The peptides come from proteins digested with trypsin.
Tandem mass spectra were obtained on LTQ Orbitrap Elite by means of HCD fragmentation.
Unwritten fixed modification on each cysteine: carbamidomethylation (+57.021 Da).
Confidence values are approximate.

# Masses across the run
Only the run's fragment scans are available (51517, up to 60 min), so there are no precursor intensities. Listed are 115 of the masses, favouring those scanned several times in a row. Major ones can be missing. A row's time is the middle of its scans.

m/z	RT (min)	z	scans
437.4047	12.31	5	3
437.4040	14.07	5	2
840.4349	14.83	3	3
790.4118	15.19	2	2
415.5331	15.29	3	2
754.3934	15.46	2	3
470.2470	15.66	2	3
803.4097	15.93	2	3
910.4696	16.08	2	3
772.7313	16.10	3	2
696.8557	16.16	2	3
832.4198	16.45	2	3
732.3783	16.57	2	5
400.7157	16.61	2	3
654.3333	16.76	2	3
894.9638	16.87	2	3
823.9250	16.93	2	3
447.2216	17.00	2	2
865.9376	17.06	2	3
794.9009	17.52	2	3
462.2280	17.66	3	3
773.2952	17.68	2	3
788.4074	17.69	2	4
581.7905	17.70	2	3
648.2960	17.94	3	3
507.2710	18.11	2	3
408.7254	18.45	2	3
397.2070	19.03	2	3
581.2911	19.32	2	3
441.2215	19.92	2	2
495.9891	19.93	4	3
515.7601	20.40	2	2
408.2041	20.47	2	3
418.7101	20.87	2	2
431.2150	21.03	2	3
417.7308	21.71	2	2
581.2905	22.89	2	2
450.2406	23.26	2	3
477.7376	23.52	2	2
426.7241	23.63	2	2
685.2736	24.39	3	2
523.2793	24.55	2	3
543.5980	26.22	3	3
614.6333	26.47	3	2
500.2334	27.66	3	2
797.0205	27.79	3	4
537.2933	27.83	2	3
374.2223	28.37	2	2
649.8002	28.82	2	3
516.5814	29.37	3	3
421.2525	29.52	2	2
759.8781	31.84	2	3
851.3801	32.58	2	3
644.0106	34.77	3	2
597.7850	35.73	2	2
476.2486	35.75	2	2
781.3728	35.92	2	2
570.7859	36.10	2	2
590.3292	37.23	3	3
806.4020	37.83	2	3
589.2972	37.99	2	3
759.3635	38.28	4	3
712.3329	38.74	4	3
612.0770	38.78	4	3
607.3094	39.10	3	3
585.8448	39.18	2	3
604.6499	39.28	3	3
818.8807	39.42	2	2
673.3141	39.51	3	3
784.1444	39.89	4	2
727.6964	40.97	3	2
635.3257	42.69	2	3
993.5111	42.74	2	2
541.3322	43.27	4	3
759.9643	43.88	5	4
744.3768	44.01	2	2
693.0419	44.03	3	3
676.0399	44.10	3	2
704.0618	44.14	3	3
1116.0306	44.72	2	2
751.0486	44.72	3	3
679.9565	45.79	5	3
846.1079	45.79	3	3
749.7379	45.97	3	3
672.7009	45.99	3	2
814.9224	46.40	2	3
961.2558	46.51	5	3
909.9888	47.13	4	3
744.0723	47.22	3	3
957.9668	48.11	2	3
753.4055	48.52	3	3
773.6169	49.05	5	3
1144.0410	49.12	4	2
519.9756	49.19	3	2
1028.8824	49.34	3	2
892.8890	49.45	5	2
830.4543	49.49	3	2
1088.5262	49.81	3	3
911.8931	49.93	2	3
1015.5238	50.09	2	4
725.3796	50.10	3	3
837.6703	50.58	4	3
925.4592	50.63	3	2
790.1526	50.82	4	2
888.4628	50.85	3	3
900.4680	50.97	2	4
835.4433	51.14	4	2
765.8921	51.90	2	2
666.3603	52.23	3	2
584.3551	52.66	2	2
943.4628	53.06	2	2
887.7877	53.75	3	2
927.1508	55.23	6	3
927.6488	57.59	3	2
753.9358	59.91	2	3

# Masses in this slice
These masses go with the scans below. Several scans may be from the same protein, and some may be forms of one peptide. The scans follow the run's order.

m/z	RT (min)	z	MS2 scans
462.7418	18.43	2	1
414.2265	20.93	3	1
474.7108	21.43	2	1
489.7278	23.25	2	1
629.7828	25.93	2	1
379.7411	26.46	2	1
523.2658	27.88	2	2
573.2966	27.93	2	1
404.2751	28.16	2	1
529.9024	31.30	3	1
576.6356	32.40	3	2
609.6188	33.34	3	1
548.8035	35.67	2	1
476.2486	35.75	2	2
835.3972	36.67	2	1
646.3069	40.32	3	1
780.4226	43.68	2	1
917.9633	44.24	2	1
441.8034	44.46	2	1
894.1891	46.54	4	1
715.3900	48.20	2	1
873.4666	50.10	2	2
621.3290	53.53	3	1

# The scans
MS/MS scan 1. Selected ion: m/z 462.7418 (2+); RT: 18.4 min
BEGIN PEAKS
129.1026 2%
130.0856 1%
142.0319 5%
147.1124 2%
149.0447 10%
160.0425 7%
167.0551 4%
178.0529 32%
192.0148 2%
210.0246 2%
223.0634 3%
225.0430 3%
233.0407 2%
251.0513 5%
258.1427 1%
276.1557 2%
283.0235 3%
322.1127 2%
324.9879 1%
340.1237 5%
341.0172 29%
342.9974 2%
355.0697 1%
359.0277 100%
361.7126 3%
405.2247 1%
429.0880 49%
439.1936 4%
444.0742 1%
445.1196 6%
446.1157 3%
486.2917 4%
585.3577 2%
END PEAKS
Explained peaks:
* 129.1026 = y1-H2O
* 130.0856 = y1-NH3
* 147.1124 = y1
* 258.1427 = y2-H2O
* 276.1557 = y2
* 322.1127 = b3-H2O
* 340.1237 = b3
* 361.7126 = y6^2+
* 405.2247 = y7^2+
* 439.1936 = b4
* 486.2917 = y4
* 585.3577 = y5
Candidates:
1) DSHVPIEK (prob. 0.90)

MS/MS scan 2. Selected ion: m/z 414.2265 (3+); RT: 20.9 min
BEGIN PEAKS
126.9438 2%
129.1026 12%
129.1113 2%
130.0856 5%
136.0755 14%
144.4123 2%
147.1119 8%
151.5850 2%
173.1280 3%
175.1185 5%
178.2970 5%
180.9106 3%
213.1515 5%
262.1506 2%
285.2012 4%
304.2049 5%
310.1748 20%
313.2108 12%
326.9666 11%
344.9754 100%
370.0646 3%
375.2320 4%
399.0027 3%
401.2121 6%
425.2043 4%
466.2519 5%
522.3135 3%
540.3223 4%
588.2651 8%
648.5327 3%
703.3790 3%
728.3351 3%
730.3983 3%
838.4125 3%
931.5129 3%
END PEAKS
Explained peaks:
* 129.1026 = y1-H2O
* 129.1113 = a1
* 130.0856 = y1-NH3
* 136.0755 = imm Y
* 147.1119 = y1
* 262.1506 = b5-NH3^2+
* 285.2012 = b2
* 310.1748 = y2
* 425.2043 = y3
* 466.2519 = b8^2+
* 522.3135 = b5-H2O
* 540.3223 = b5
* 588.2651 = y4
Candidates:
1) RKPASIYDYK (prob. 0.99)

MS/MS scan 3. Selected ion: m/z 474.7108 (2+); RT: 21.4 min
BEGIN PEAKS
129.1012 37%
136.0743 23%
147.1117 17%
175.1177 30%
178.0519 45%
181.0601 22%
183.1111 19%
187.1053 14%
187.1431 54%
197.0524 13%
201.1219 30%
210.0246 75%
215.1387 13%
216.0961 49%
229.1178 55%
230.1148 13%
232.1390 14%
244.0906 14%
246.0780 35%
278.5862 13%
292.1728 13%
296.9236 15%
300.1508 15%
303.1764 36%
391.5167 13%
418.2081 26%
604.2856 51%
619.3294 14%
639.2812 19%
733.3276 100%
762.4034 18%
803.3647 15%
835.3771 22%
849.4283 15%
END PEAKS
Explained peaks:
* 175.1177 = y1
* 216.0961 = b2
* 232.1390 = y2
* 244.0906 = internal-DAG
* 303.1764 = y3
* 418.2081 = y4
* 604.2856 = y5
* 733.3276 = y6
Candidates:
1) SQEWDAGR (prob. 0.99)

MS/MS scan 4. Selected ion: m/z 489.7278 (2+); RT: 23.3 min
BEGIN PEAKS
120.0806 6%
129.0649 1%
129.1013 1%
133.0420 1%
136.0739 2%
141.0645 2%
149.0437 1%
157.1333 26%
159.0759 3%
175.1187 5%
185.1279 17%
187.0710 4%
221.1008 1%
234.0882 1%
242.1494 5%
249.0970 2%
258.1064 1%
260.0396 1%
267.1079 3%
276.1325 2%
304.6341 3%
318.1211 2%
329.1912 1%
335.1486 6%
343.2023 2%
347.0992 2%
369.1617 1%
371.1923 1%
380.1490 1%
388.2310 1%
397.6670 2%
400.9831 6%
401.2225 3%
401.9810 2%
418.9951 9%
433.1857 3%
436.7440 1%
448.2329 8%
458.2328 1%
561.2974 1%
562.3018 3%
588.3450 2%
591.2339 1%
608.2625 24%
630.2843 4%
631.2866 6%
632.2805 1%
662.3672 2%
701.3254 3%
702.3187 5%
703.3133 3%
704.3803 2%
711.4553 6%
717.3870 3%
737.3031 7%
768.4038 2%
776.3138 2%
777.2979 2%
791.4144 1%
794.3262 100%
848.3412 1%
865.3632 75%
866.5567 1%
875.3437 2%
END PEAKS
Explained peaks:
* 129.0649 = internal-AG
* 133.0420 = imm C(cam)
* 157.1333 = a2
* 159.0759 = internal-GE-CO
* 175.1187 = y1
* 185.1279 = b2
* 187.0710 = internal-GE
* 242.1494 = b3
* 258.1064 = internal-AGE
* 304.6341 = y4^2+
* 318.1211 = y2-NH3
* 335.1486 = y2
* 347.0992 = internal-GEC
* 371.1923 = b4
* 397.6670 = y6^2+
* 433.1857 = y7^2+
* 448.2329 = y3
* 591.2339 = y4-NH3
* 608.2625 = y4
* 737.3031 = y5
* 776.3138 = y6-H2O
* 777.2979 = y6-NH3
* 794.3262 = y6
* 848.3412 = y7-NH3
* 865.3632 = y7
Candidates:
1) IAGECLCR (prob. 0.99)

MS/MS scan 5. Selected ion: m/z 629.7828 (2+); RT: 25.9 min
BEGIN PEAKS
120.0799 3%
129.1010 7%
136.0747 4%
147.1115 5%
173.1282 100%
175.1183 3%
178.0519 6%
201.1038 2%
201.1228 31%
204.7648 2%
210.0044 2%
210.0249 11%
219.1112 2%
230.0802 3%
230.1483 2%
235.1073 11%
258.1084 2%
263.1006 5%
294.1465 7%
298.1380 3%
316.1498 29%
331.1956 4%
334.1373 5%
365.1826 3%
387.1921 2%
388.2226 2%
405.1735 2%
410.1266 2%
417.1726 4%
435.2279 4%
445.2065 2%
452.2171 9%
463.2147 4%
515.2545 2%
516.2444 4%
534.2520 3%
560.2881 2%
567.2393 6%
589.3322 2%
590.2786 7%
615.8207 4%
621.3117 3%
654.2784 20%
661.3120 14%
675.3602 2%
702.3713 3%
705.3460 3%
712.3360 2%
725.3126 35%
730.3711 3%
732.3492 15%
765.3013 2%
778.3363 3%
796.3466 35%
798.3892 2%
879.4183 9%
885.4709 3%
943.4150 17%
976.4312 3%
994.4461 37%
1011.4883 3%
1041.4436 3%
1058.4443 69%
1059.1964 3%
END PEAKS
Explained peaks:
* 120.0799 = imm F
* 129.1010 = y1-H2O
* 147.1115 = y1
* 173.1282 = a2
* 201.1228 = b2
* 219.1112 = internal-FA
* 230.1483 = y2-CH4SO
* 235.1073 = internal-DF-CO
* 263.1006 = internal-DF
* 294.1465 = y2
* 298.1380 = b3-H2O
* 316.1498 = b3
* 334.1373 = internal-DFA
* 365.1826 = y3
* 405.1735 = internal-DFAA
* 445.2065 = b4-H2O
* 452.2171 = y4
* 463.2147 = b4
* 516.2444 = b5-H2O
* 534.2520 = b5
* 567.2393 = y5
* 590.2786 = y6-CH4SO
* 654.2784 = y6
* 661.3120 = y7-CH4SO
* 725.3126 = y7
* 732.3492 = y8-CH4SO
* 778.3363 = y8-H2O
* 796.3466 = y8
* 879.4183 = y9-CH4SO
* 943.4150 = y9
* 994.4461 = y10-CH4SO
* 1058.4443 = y10
Candidates:
1) TVDFAASDSAM(ox)K (prob. 0.99)

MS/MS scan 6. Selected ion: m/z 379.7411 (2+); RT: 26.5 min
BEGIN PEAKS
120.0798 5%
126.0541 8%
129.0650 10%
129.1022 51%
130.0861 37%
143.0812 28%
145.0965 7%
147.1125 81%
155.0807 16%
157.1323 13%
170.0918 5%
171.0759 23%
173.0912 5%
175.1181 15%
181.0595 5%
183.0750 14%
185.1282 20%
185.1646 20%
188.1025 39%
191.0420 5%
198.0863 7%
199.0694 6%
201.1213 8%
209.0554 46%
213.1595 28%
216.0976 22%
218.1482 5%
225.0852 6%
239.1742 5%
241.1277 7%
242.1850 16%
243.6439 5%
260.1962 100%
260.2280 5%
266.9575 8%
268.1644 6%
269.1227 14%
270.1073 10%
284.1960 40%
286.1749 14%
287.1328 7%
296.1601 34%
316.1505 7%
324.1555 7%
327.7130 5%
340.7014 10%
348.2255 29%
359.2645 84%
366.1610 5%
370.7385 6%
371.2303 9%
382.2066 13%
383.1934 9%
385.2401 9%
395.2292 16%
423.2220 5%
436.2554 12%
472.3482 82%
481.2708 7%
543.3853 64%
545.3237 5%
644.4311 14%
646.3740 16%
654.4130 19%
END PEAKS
Explained peaks:
* 129.1022 = y1-H2O
* 130.0861 = y1-NH3
* 145.0965 = internal-TA-CO
* 147.1125 = y1
* 155.0807 = internal-TA-H2O
* 157.1323 = internal-AI-CO
* 173.0912 = internal-TA
* 185.1282 = internal-AI
* 185.1646 = internal-IV-CO
* 188.1025 = a2
* 198.0863 = b2-H2O
* 199.0694 = b2-NH3
* 213.1595 = internal-IV
* 216.0976 = b2
* 242.1850 = y2-H2O
* 260.1962 = y2
* 268.1644 = internal-TAI-H2O
* 269.1227 = b3-H2O
* 270.1073 = b3-NH3
* 284.1960 = internal-AIV
* 286.1749 = internal-TAI
* 287.1328 = b3
* 359.2645 = y3
* 370.7385 = precursor-H2O^2+
* 371.2303 = precursor-NH3^2+
* 382.2066 = b4-H2O
* 383.1934 = b4-NH3
* 472.3482 = y4
* 481.2708 = b5-H2O
* 543.3853 = y5
* 644.4311 = y6
Candidates:
1) NTAIVLK (prob. 0.99)

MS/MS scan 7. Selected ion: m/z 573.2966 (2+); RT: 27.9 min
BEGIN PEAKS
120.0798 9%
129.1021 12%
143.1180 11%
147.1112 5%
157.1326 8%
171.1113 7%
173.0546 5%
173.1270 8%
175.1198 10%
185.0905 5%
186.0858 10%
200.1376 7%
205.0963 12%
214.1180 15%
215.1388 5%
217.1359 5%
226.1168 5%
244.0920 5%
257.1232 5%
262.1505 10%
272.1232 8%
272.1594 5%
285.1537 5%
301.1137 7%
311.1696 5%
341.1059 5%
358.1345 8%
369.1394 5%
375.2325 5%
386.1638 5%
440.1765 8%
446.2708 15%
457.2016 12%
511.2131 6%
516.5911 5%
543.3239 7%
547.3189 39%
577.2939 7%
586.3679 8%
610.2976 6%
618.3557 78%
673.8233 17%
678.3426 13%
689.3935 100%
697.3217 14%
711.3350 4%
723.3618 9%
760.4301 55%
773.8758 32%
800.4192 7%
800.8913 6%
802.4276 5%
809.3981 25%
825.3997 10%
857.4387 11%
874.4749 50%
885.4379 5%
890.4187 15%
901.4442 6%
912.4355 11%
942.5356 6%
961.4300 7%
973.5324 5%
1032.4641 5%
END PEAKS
Explained peaks:
* 173.0546 = b2
* 175.1198 = y1
* 186.0858 = internal-NA
* 214.1180 = internal-VN
* 257.1232 = internal-NAA
* 262.1505 = y2
* 272.1232 = b3
* 272.1594 = internal-ALS
* 285.1537 = internal-VNA
* 369.1394 = b4-NH3
* 375.2325 = y3
* 386.1638 = b4
* 440.1765 = b5-NH3
* 446.2708 = y4
* 457.2016 = b5
* 511.2131 = b6-NH3
* 547.3189 = y5
* 618.3557 = y6
* 689.3935 = y7
* 760.4301 = y8
* 857.4387 = y9-NH3
* 874.4749 = y9
* 973.5324 = y10
Candidates:
1) GDVNAAATALSR (prob. 0.99)

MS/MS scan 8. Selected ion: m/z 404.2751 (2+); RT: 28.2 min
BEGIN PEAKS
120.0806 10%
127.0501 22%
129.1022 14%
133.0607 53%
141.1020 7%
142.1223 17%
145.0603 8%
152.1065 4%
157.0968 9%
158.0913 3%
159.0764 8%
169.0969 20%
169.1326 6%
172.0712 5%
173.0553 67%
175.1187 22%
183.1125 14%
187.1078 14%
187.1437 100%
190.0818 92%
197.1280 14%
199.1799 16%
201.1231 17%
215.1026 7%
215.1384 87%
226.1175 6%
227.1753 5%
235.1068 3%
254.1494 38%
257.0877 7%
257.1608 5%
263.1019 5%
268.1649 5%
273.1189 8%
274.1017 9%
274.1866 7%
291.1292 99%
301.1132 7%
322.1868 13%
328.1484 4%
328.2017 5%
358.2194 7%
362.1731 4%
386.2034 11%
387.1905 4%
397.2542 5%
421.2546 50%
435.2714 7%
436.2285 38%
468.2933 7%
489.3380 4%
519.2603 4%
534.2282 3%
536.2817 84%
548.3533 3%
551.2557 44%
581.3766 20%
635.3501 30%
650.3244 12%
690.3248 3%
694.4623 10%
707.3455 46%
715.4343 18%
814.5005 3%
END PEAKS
Explained peaks:
* 129.1022 = y1-H2O
* 199.1799 = a2
* 227.1753 = b2
* 397.2542 = y3
* 468.2933 = y4
* 548.3533 = b5
* 581.3766 = y5
* 694.4623 = y6
Candidates:
1) ILIAHLK (prob. 0.70)

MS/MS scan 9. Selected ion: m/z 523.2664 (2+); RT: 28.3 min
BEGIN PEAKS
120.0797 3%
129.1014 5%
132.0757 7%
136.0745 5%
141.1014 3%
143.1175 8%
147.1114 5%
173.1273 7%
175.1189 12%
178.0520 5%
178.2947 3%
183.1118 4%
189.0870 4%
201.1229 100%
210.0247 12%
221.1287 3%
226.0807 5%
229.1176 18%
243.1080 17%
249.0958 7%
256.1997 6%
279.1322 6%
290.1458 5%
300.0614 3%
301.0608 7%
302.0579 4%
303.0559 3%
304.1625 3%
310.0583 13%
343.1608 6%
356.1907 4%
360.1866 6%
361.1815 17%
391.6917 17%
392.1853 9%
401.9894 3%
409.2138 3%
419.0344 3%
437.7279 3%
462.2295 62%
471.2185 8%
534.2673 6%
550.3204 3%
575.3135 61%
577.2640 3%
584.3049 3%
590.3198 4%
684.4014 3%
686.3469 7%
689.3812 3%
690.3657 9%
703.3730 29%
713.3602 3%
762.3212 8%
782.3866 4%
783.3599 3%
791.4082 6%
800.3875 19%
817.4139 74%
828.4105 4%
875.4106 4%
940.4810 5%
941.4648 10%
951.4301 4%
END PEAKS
Explained peaks:
* 175.1189 = y1
* 201.1229 = a2
* 229.1176 = b2
* 243.1080 = internal-NQ
* 290.1458 = y2
* 343.1608 = b3
* 356.1907 = internal-INQ
* 361.1815 = y3
* 409.2138 = y7^2+
* 462.2295 = y4
* 471.2185 = b4
* 575.3135 = y5
* 584.3049 = b5
* 686.3469 = y6-NH3
* 703.3730 = y6
* 800.3875 = y7-NH3
* 817.4139 = y7
Candidates:
1) DINQLTADR (prob. 0.99)

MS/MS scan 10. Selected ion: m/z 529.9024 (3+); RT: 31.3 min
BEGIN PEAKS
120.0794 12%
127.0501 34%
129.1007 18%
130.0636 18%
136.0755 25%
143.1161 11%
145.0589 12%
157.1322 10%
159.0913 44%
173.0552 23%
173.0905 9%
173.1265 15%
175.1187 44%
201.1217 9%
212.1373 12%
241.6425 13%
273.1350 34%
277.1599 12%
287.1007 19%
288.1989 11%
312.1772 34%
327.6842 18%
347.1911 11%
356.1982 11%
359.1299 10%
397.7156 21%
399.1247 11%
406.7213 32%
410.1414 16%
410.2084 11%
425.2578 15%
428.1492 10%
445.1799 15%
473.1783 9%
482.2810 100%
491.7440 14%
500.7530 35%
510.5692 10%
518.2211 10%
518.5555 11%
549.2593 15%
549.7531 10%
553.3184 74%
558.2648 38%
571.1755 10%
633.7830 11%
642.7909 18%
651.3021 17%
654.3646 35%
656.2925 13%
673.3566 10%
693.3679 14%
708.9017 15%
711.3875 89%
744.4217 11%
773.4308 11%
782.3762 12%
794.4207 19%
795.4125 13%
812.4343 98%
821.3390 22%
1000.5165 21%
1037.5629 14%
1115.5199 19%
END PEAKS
Explained peaks:
* 145.0589 = a2
* 159.0913 = imm W
* 173.0552 = b2
* 173.0905 = internal-TA
* 175.1187 = y1
* 241.6425 = y4^2+
* 277.1599 = y5^2+
* 287.1007 = b3
* 312.1772 = y2
* 327.6842 = y6^2+
* 347.1911 = y7-H2O^2+
* 356.1982 = y7^2+
* 397.7156 = y8-H2O^2+
* 406.7213 = y8^2+
* 425.2578 = y3
* 445.1799 = a4
* 473.1783 = b4
* 482.2810 = y4
* 491.7440 = y10-H2O^2+
* 500.7530 = y10^2+
* 549.2593 = y11-H2O^2+
* 549.7531 = y11-NH3^2+
* 553.3184 = y5
* 558.2648 = y11^2+
* 571.1755 = b5-NH3
* 642.7909 = y12-NH3^2+
* 651.3021 = y12^2+
* 654.3646 = y6
* 693.3679 = y7-H2O
* 711.3875 = y7
* 794.4207 = y8-H2O
* 795.4125 = y8-NH3
* 812.4343 = y8
* 1115.5199 = y11
Candidates:
1) GDNWDGMTGTAGIHR (prob. 0.99)

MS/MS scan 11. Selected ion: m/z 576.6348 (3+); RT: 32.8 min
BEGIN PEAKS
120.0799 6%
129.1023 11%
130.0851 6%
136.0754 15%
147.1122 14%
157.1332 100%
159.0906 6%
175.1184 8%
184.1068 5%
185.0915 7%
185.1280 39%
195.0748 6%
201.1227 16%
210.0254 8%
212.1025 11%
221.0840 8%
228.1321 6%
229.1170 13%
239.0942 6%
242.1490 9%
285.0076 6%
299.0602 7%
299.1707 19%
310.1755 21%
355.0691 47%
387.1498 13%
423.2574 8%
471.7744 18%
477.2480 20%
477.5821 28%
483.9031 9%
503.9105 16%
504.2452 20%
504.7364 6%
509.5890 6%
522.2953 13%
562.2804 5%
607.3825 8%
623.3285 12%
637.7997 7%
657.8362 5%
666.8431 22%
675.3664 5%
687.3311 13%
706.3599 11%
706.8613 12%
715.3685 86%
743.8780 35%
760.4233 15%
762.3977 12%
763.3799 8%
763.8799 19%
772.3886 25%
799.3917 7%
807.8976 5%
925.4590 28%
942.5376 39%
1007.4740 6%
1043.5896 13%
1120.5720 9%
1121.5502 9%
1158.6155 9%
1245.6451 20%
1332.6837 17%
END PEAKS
Explained peaks:
* 129.1023 = y1-H2O
* 130.0851 = y1-NH3
* 136.0754 = imm Y
* 147.1122 = y1
* 157.1332 = a2
* 184.1068 = internal-NP-CO
* 185.0915 = internal-PS
* 185.1280 = b2
* 212.1025 = internal-NP
* 228.1321 = internal-IN
* 299.1707 = b3
* 310.1755 = y2
* 387.1498 = internal-PSSD
* 423.2574 = y3
* 471.7744 = y8^2+
* 477.2480 = y13^3+
* 477.5821 = y13^3+ isotope
* 522.2953 = y9^2+
* 607.3825 = y5
* 623.3285 = y11^2+
* 657.8362 = y12-H2O^2+
* 666.8431 = y12^2+
* 706.3599 = y13-H2O^2+
* 706.8613 = y13-NH3^2+
* 715.3685 = y13^2+
* 763.3799 = y14-H2O^2+
* 763.8799 = y14-NH3^2+
* 772.3886 = y14^2+
* 942.5376 = y8
* 1043.5896 = y9
* 1158.6155 = y10
* 1245.6451 = y11
* 1332.6837 = y12
Candidates:
1) AINPSSDTPTHALLYK (prob. 0.99)

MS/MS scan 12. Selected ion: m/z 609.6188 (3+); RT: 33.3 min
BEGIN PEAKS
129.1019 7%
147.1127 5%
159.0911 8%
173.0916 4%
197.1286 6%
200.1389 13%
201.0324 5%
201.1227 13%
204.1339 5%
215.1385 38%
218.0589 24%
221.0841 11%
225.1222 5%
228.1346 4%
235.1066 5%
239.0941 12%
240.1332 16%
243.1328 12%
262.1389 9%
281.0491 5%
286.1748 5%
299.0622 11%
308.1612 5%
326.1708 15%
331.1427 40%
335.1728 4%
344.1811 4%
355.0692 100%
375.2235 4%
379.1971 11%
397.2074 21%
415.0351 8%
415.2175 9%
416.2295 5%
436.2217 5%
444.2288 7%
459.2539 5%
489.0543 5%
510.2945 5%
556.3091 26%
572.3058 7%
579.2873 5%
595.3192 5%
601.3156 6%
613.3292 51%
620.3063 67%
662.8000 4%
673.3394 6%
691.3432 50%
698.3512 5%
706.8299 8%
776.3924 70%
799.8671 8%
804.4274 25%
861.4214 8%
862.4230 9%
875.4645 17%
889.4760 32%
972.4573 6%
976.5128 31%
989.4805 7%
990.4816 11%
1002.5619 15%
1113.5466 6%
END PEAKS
Explained peaks:
* 159.0911 = imm W
* 201.1227 = a2
* 706.8299 = y12^2+
* 799.8671 = y13^2+
Candidates:
1) DIWGPTHTEDSHYLR (prob. 0.60)

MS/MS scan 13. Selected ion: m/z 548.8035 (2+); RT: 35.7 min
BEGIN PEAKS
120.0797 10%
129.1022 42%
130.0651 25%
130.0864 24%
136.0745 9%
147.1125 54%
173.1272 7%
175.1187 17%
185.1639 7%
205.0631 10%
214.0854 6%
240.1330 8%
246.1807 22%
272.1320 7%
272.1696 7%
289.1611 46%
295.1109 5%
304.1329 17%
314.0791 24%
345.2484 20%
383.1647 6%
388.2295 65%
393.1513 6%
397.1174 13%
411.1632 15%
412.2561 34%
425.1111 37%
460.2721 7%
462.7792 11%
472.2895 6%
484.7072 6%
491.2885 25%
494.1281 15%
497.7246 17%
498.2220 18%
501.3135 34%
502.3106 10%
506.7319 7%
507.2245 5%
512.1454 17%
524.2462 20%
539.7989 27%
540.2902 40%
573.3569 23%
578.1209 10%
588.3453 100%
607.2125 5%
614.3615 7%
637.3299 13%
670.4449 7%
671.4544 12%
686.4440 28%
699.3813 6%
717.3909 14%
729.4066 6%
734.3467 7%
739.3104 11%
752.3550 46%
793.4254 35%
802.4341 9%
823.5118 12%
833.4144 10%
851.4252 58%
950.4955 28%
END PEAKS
Explained peaks:
* 129.1022 = y1-H2O
* 130.0864 = y1-NH3
* 147.1125 = y1
* 246.1807 = y2
* 345.2484 = y3
* 383.1647 = a4
* 393.1513 = b4-H2O
* 411.1632 = b4
* 412.2561 = y7^2+
* 460.2721 = y4
* 462.7792 = y8^2+
* 491.2885 = y9^2+
* 507.2245 = b5-NH3
* 524.2462 = b5
* 539.7989 = precursor-H2O^2+
* 540.2902 = precursor-NH3^2+
* 573.3569 = y5
* 637.3299 = b6
* 686.4440 = y6
* 734.3467 = b7-H2O
* 752.3550 = b7
* 823.5118 = y7
* 833.4144 = b8-H2O
* 851.4252 = b8
* 950.4955 = b9
Candidates:
1) N(deam)GTHILDVVK (prob. 0.99)

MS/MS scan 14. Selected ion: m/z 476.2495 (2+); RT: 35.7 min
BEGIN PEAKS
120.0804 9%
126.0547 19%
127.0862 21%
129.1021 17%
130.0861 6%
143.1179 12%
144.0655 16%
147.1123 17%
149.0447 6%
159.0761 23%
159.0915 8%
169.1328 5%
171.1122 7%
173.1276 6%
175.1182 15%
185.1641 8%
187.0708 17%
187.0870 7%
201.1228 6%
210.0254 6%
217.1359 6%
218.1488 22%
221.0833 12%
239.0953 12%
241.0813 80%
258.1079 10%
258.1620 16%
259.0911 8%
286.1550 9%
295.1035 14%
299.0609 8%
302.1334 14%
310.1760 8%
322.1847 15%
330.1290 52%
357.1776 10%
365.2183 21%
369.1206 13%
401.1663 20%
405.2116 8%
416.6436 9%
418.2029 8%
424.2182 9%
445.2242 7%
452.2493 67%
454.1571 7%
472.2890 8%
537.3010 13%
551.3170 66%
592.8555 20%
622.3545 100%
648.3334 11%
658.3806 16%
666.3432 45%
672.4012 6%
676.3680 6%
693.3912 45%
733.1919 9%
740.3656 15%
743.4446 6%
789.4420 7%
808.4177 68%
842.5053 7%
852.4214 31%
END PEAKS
Explained peaks:
* 129.1021 = y1-H2O
* 130.0861 = y1-NH3
* 147.1123 = y1
* 159.0915 = imm W
* 258.1620 = a2
* 286.1550 = b2
* 310.1760 = y2
* 418.2029 = y6-NH3^2+
* 424.2182 = y3
* 537.3010 = y4
* 648.3334 = y5-H2O
* 666.3432 = y5
* 852.4214 = y6
Candidates:
1) VWELNYK (prob. 0.99)

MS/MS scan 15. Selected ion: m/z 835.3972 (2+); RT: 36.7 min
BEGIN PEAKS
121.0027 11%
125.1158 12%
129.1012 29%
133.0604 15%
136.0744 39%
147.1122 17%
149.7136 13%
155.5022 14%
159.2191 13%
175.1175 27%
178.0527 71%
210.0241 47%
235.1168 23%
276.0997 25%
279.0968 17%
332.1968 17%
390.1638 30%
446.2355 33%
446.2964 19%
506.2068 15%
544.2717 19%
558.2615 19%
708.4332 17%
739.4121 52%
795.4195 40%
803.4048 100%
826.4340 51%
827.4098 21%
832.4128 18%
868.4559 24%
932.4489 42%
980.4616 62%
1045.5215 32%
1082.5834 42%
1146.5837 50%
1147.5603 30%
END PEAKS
Explained peaks:
* 129.1012 = y1-H2O
* 147.1122 = y1
* 276.0997 = b3
* 332.1968 = y3
* 446.2355 = y4
* 506.2068 = b5-H2O
* 739.4121 = y7-CH4SO
* 803.4048 = y7
* 868.4559 = y8-CH4SO
* 932.4489 = y8
* 1045.5215 = y9
* 1082.5834 = y10-CH4SO
* 1146.5837 = y10
Candidates:
1) AGM(ox)TFTIEPM(ox)INQGK (prob. 0.99)

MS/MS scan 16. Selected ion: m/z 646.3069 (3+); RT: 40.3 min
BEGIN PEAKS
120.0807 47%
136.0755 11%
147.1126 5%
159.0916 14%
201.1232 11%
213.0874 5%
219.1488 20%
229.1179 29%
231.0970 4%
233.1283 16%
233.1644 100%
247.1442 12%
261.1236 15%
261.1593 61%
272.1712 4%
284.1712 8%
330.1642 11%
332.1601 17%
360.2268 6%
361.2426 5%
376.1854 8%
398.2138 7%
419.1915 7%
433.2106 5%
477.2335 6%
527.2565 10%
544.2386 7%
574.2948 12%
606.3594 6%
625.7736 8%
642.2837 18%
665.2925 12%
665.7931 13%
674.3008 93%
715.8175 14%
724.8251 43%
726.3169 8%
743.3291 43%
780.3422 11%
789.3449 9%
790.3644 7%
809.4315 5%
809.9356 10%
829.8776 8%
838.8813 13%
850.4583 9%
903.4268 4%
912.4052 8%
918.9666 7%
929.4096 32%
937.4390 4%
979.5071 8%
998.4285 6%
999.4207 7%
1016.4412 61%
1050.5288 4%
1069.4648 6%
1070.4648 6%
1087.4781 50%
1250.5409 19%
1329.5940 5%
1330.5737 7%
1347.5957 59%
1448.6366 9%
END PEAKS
Explained peaks:
* 120.0807 = imm F
* 136.0755 = imm Y
* 147.1126 = y1
* 159.0916 = imm W
* 201.1232 = internal-VE-CO
* 213.0874 = internal-ET-H2O
* 219.1488 = internal-FV-CO
* 229.1179 = internal-VE
* 231.0970 = internal-ET
* 233.1283 = internal-PY-CO
* 233.1644 = a2
* 247.1442 = internal-FV
* 261.1236 = internal-PY
* 261.1593 = b2
* 284.1712 = y2
* 330.1642 = internal-VET
* 332.1601 = internal-PYA
* 360.2268 = b3
* 376.1854 = internal-FVE
* 398.2138 = y3
* 419.1915 = internal-PYAS
* 433.2106 = internal-TPYA
* 477.2335 = internal-FVET
* 527.2565 = y4
* 544.2386 = y9^2+
* 625.7736 = y10^2+
* 642.2837 = y5
* 665.2925 = y11-H2O^2+
* 665.7931 = y11-NH3^2+
* 674.3008 = y11^2+
* 715.8175 = y12-H2O^2+
* 724.8251 = y12^2+
* 743.3291 = y6
* 780.3422 = y13-H2O^2+
* 789.3449 = y13^2+
* 829.8776 = y14-H2O^2+
* 838.8813 = y14^2+
* 912.4052 = y15^2+
* 929.4096 = y7
* 998.4285 = y8-H2O
* 999.4207 = y8-NH3
* 1016.4412 = y8
* 1069.4648 = y9-H2O
* 1070.4648 = y9-H2O isotope
* 1087.4781 = y9
* 1250.5409 = y10
* 1329.5940 = y11-H2O
* 1330.5737 = y11-NH3
* 1347.5957 = y11
* 1448.6366 = y12
Candidates:
1) IFVETPYASWTDENHK (prob. 0.99)

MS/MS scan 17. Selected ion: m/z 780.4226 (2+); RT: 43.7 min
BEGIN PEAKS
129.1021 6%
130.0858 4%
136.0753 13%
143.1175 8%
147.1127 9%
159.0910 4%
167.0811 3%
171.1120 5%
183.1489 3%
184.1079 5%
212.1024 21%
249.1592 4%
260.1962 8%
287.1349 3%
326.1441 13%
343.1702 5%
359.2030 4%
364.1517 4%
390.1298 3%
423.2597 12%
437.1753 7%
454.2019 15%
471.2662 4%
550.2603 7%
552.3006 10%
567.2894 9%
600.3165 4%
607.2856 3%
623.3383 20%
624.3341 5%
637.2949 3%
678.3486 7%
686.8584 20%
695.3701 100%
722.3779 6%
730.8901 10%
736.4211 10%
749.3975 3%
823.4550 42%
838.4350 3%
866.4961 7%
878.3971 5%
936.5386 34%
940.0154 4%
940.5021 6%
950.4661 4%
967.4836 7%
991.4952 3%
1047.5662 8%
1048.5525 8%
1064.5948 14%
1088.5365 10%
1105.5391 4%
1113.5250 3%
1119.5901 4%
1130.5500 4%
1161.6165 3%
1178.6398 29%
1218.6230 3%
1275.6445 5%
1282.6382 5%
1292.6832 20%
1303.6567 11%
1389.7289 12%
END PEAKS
Explained peaks:
* 129.1021 = y1-H2O
* 130.0858 = y1-NH3
* 136.0753 = imm Y
* 143.1175 = a2
* 147.1127 = y1
* 171.1120 = b2
* 184.1079 = internal-PN-CO
* 212.1024 = internal-PN
* 260.1962 = y2
* 326.1441 = internal-PNN
* 364.1517 = internal-AEY
* 423.2597 = y3
* 454.2019 = internal-PNNQ
* 552.3006 = y4
* 567.2894 = internal-PNNQL
* 607.2856 = b6-NH3
* 623.3383 = y5
* 686.8584 = y12-NH3^2+
* 695.3701 = y12^2+
* 722.3779 = y13-NH3^2+
* 730.8901 = y13^2+
* 736.4211 = y6
* 823.4550 = y7
* 936.5386 = y8
* 1047.5662 = y9-NH3
* 1064.5948 = y9
* 1161.6165 = y10-NH3
* 1178.6398 = y10
* 1275.6445 = y11-NH3
* 1282.6382 = b12-H2O
* 1292.6832 = y11
* 1389.7289 = y12
Candidates:
1) VAPNNQLSIAEYLK (prob. 0.99)

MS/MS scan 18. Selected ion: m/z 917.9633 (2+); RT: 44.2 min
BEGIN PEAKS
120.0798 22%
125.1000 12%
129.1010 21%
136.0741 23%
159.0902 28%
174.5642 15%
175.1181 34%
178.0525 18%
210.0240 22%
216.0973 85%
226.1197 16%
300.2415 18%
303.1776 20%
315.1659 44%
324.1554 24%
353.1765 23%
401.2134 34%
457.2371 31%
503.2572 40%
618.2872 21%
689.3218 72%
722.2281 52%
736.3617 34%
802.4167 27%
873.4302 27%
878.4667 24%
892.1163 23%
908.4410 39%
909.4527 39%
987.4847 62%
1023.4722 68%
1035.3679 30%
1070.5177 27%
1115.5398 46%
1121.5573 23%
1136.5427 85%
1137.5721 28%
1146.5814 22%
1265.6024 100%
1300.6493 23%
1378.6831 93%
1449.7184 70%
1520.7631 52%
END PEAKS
Explained peaks:
* 120.0798 = imm F
* 175.1181 = y1
* 216.0973 = b2
* 315.1659 = b3
* 401.2134 = y3
* 457.2371 = b5
* 736.3617 = y6
* 908.4410 = y8
* 909.4527 = precursor-NH3^2+
* 1023.4722 = y9
* 1265.6024 = y11
* 1378.6831 = y12
* 1449.7184 = y13
* 1520.7631 = y14
Candidates:
1) SQVAALEIDTAFSTPER (prob. 0.99)

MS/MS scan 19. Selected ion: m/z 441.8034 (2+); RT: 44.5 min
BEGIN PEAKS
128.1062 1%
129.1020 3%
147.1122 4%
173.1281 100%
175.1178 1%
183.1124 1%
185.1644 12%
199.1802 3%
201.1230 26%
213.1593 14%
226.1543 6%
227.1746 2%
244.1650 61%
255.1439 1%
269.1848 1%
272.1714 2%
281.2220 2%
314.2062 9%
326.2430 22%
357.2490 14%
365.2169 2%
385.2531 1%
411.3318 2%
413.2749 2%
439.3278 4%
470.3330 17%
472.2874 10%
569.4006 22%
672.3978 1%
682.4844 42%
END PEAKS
Explained peaks:
* 129.1020 = y1-H2O
* 147.1122 = y1
* 173.1281 = a2
* 183.1124 = b2-H2O
* 185.1644 = internal-LV-CO
* 199.1802 = internal-LL-CO
* 201.1230 = b2
* 213.1593 = internal-LV
* 226.1543 = y2-H2O
* 227.1746 = internal-LL
* 244.1650 = y2
* 314.2062 = b3
* 326.2430 = internal-LLV
* 357.2490 = y3
* 413.2749 = b4
* 439.3278 = internal-LLVI
* 470.3330 = y4
* 569.4006 = y5
* 682.4844 = y6
Candidates:
1) SLLVILPK (prob. 0.99)

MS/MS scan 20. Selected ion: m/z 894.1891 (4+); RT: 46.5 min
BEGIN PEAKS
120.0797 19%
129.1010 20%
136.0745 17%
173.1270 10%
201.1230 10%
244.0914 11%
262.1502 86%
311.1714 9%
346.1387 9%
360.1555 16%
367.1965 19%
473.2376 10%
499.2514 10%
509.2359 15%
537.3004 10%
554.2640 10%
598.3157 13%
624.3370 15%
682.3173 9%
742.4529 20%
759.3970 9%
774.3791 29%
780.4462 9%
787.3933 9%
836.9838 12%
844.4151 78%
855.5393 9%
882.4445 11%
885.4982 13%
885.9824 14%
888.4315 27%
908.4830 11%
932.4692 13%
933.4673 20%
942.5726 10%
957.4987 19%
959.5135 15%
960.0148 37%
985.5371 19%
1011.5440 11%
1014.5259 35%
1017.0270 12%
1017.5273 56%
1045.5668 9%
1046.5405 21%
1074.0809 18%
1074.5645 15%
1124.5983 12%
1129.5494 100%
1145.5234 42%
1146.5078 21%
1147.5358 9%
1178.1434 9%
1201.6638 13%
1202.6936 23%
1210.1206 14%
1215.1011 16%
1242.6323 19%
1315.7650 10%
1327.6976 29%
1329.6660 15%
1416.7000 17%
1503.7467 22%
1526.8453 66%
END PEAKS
Explained peaks:
* 129.1010 = y1-H2O
* 136.0745 = imm Y
* 311.1714 = internal-PNV
* 367.1965 = y3
* 499.2514 = y10-NH3^2+
* 509.2359 = b9^2+
* 537.3004 = y5
* 624.3370 = y6
* 682.3173 = internal-PNVNEQ
* 774.3791 = b7
* 787.3933 = y7
* 844.4151 = y8
* 888.4315 = b8
* 957.4987 = y9
* 1014.5259 = y10
* 1129.5494 = y11
* 1145.5234 = b10
* 1215.1011 = y25^2+
* 1242.6323 = y12
* 1329.6660 = y13
* 1416.7000 = y14
* 1503.7467 = y15
Candidates:
1) GDYKPNVNEQPGSASVVQSISSSLN(deam)GIGYSGIGYK (prob. 0.90)

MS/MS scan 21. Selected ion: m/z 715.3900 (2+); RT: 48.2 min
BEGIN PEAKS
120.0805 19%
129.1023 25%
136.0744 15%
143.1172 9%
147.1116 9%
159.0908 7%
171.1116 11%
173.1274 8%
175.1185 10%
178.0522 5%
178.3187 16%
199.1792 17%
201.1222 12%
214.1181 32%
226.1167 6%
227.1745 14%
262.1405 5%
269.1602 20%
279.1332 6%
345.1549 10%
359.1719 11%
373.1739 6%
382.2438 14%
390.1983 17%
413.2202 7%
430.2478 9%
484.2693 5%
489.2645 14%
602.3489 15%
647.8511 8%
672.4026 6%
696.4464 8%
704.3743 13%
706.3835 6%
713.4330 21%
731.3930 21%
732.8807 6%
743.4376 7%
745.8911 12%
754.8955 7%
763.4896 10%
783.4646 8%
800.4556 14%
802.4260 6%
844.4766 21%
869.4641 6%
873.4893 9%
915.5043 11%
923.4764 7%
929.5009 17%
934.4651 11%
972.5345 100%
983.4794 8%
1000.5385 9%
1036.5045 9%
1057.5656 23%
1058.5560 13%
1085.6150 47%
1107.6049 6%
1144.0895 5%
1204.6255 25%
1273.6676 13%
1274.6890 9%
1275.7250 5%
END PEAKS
Explained peaks:
* 129.1023 = a2
* 143.1172 = internal-LG-CO
* 147.1116 = y1
* 171.1116 = internal-LG
* 214.1181 = b3
* 262.1405 = y2
* 345.1549 = b4
* 359.1719 = internal-GMLG
* 373.1739 = y3-NH3
* 390.1983 = y3
* 489.2645 = y4
* 602.3489 = y5
* 706.3835 = precursor-H2O^2+
* 731.3930 = y6
* 844.4766 = y7
* 915.5043 = y8
* 972.5345 = y9
* 1085.6150 = y10
* 1273.6676 = y12
Candidates:
1) GVGMLGAIELVQDK (prob. 0.99)

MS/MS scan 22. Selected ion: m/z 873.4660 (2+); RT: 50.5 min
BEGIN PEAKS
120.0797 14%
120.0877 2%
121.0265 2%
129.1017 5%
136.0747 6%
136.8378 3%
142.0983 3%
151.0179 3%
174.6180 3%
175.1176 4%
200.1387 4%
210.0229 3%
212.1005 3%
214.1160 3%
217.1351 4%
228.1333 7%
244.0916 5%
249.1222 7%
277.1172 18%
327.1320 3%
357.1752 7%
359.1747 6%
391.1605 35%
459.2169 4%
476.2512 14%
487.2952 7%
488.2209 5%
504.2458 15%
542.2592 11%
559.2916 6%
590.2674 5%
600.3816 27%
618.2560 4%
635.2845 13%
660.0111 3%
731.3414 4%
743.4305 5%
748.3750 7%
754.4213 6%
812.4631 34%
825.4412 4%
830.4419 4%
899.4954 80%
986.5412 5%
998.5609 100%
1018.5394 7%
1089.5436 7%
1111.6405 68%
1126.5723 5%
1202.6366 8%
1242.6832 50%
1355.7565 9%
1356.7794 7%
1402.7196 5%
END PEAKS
Explained peaks:
* 120.0797 = imm F
* 175.1176 = y1
* 200.1387 = internal-NL-CO
* 214.1160 = internal-GGV
* 228.1333 = internal-NL
* 244.0916 = internal-EN
* 249.1222 = a2
* 277.1172 = b2
* 357.1752 = internal-ENL
* 359.1747 = internal-NLM
* 391.1605 = b3
* 476.2512 = a4
* 487.2952 = y5
* 504.2458 = b4
* 600.3816 = y6
* 618.2560 = b5-NH3
* 635.2845 = b5
* 731.3414 = b6-NH3
* 748.3750 = b6
* 812.4631 = y8
* 899.4954 = y9
* 998.5609 = y10
* 1111.6405 = y11
* 1242.6832 = y12
* 1355.7565 = y13
Candidates:
1) FENLMIVSPDIGGVVR (prob. 0.99)

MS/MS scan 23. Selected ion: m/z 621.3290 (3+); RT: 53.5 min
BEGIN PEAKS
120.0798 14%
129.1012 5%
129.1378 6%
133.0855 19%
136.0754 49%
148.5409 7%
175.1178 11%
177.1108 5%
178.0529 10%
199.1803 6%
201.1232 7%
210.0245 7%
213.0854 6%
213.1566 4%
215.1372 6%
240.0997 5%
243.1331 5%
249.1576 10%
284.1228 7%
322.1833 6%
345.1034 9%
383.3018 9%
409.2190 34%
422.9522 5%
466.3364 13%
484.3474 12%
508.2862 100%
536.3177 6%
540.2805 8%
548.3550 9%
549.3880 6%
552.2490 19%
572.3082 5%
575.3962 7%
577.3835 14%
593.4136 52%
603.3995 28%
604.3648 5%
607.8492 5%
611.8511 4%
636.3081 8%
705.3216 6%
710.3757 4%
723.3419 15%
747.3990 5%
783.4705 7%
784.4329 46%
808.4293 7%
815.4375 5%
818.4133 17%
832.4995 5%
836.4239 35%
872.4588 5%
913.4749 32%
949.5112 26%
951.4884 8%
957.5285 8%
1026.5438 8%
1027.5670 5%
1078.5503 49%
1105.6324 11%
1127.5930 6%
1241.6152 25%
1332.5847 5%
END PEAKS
Explained peaks:
* 120.0798 = imm F
* 136.0754 = imm Y
* 175.1178 = y1
* 201.1232 = internal-SL
* 215.1372 = internal-LE-CO
* 243.1331 = internal-LE
* 322.1833 = y2
* 409.2190 = y3
* 508.2862 = y4
* 636.3081 = b7
* 705.3216 = b8-H2O
* 723.3419 = b8
* 784.4329 = y6
* 808.4293 = a9
* 818.4133 = b9-H2O
* 836.4239 = b9
* 913.4749 = y7
* 949.5112 = b10
* 1078.5503 = b11
* 1241.6152 = b12
Candidates:
1) GAALDHASLLEYIVSFR (prob. 0.99)

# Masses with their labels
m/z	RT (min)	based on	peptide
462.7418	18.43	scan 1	DSHVPIEK
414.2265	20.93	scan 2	RKPASIYDYK
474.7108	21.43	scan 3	SQEWDAGR
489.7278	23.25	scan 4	IAGECLCR
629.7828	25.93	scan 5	TVDFAASDSAM(ox)K
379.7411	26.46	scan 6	NTAIVLK
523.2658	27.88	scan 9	DINQLTADR
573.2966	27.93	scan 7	GDVNAAATALSR
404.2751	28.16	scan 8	ILIAHLK (uncertain)
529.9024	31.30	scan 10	GDNWDGMTGTAGIHR
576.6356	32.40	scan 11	AINPSSDTPTHALLYK
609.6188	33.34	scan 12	DIWGPTHTEDSHYLR (uncertain)
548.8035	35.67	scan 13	N(deam)GTHILDVVK
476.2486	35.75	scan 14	VWELNYK
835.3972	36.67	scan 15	AGM(ox)TFTIEPM(ox)INQGK
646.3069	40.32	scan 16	IFVETPYASWTDENHK
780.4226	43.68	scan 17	VAPNNQLSIAEYLK
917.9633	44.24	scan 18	SQVAALEIDTAFSTPER
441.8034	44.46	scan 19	SLLVILPK
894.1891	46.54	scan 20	GDYKPNVNEQPGSASVVQSISSSLN(deam)GIGYSGIGYK
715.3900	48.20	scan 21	GVGMLGAIELVQDK
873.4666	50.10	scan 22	FENLMIVSPDIGGVVR
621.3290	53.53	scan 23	GAALDHASLLEYIVSFR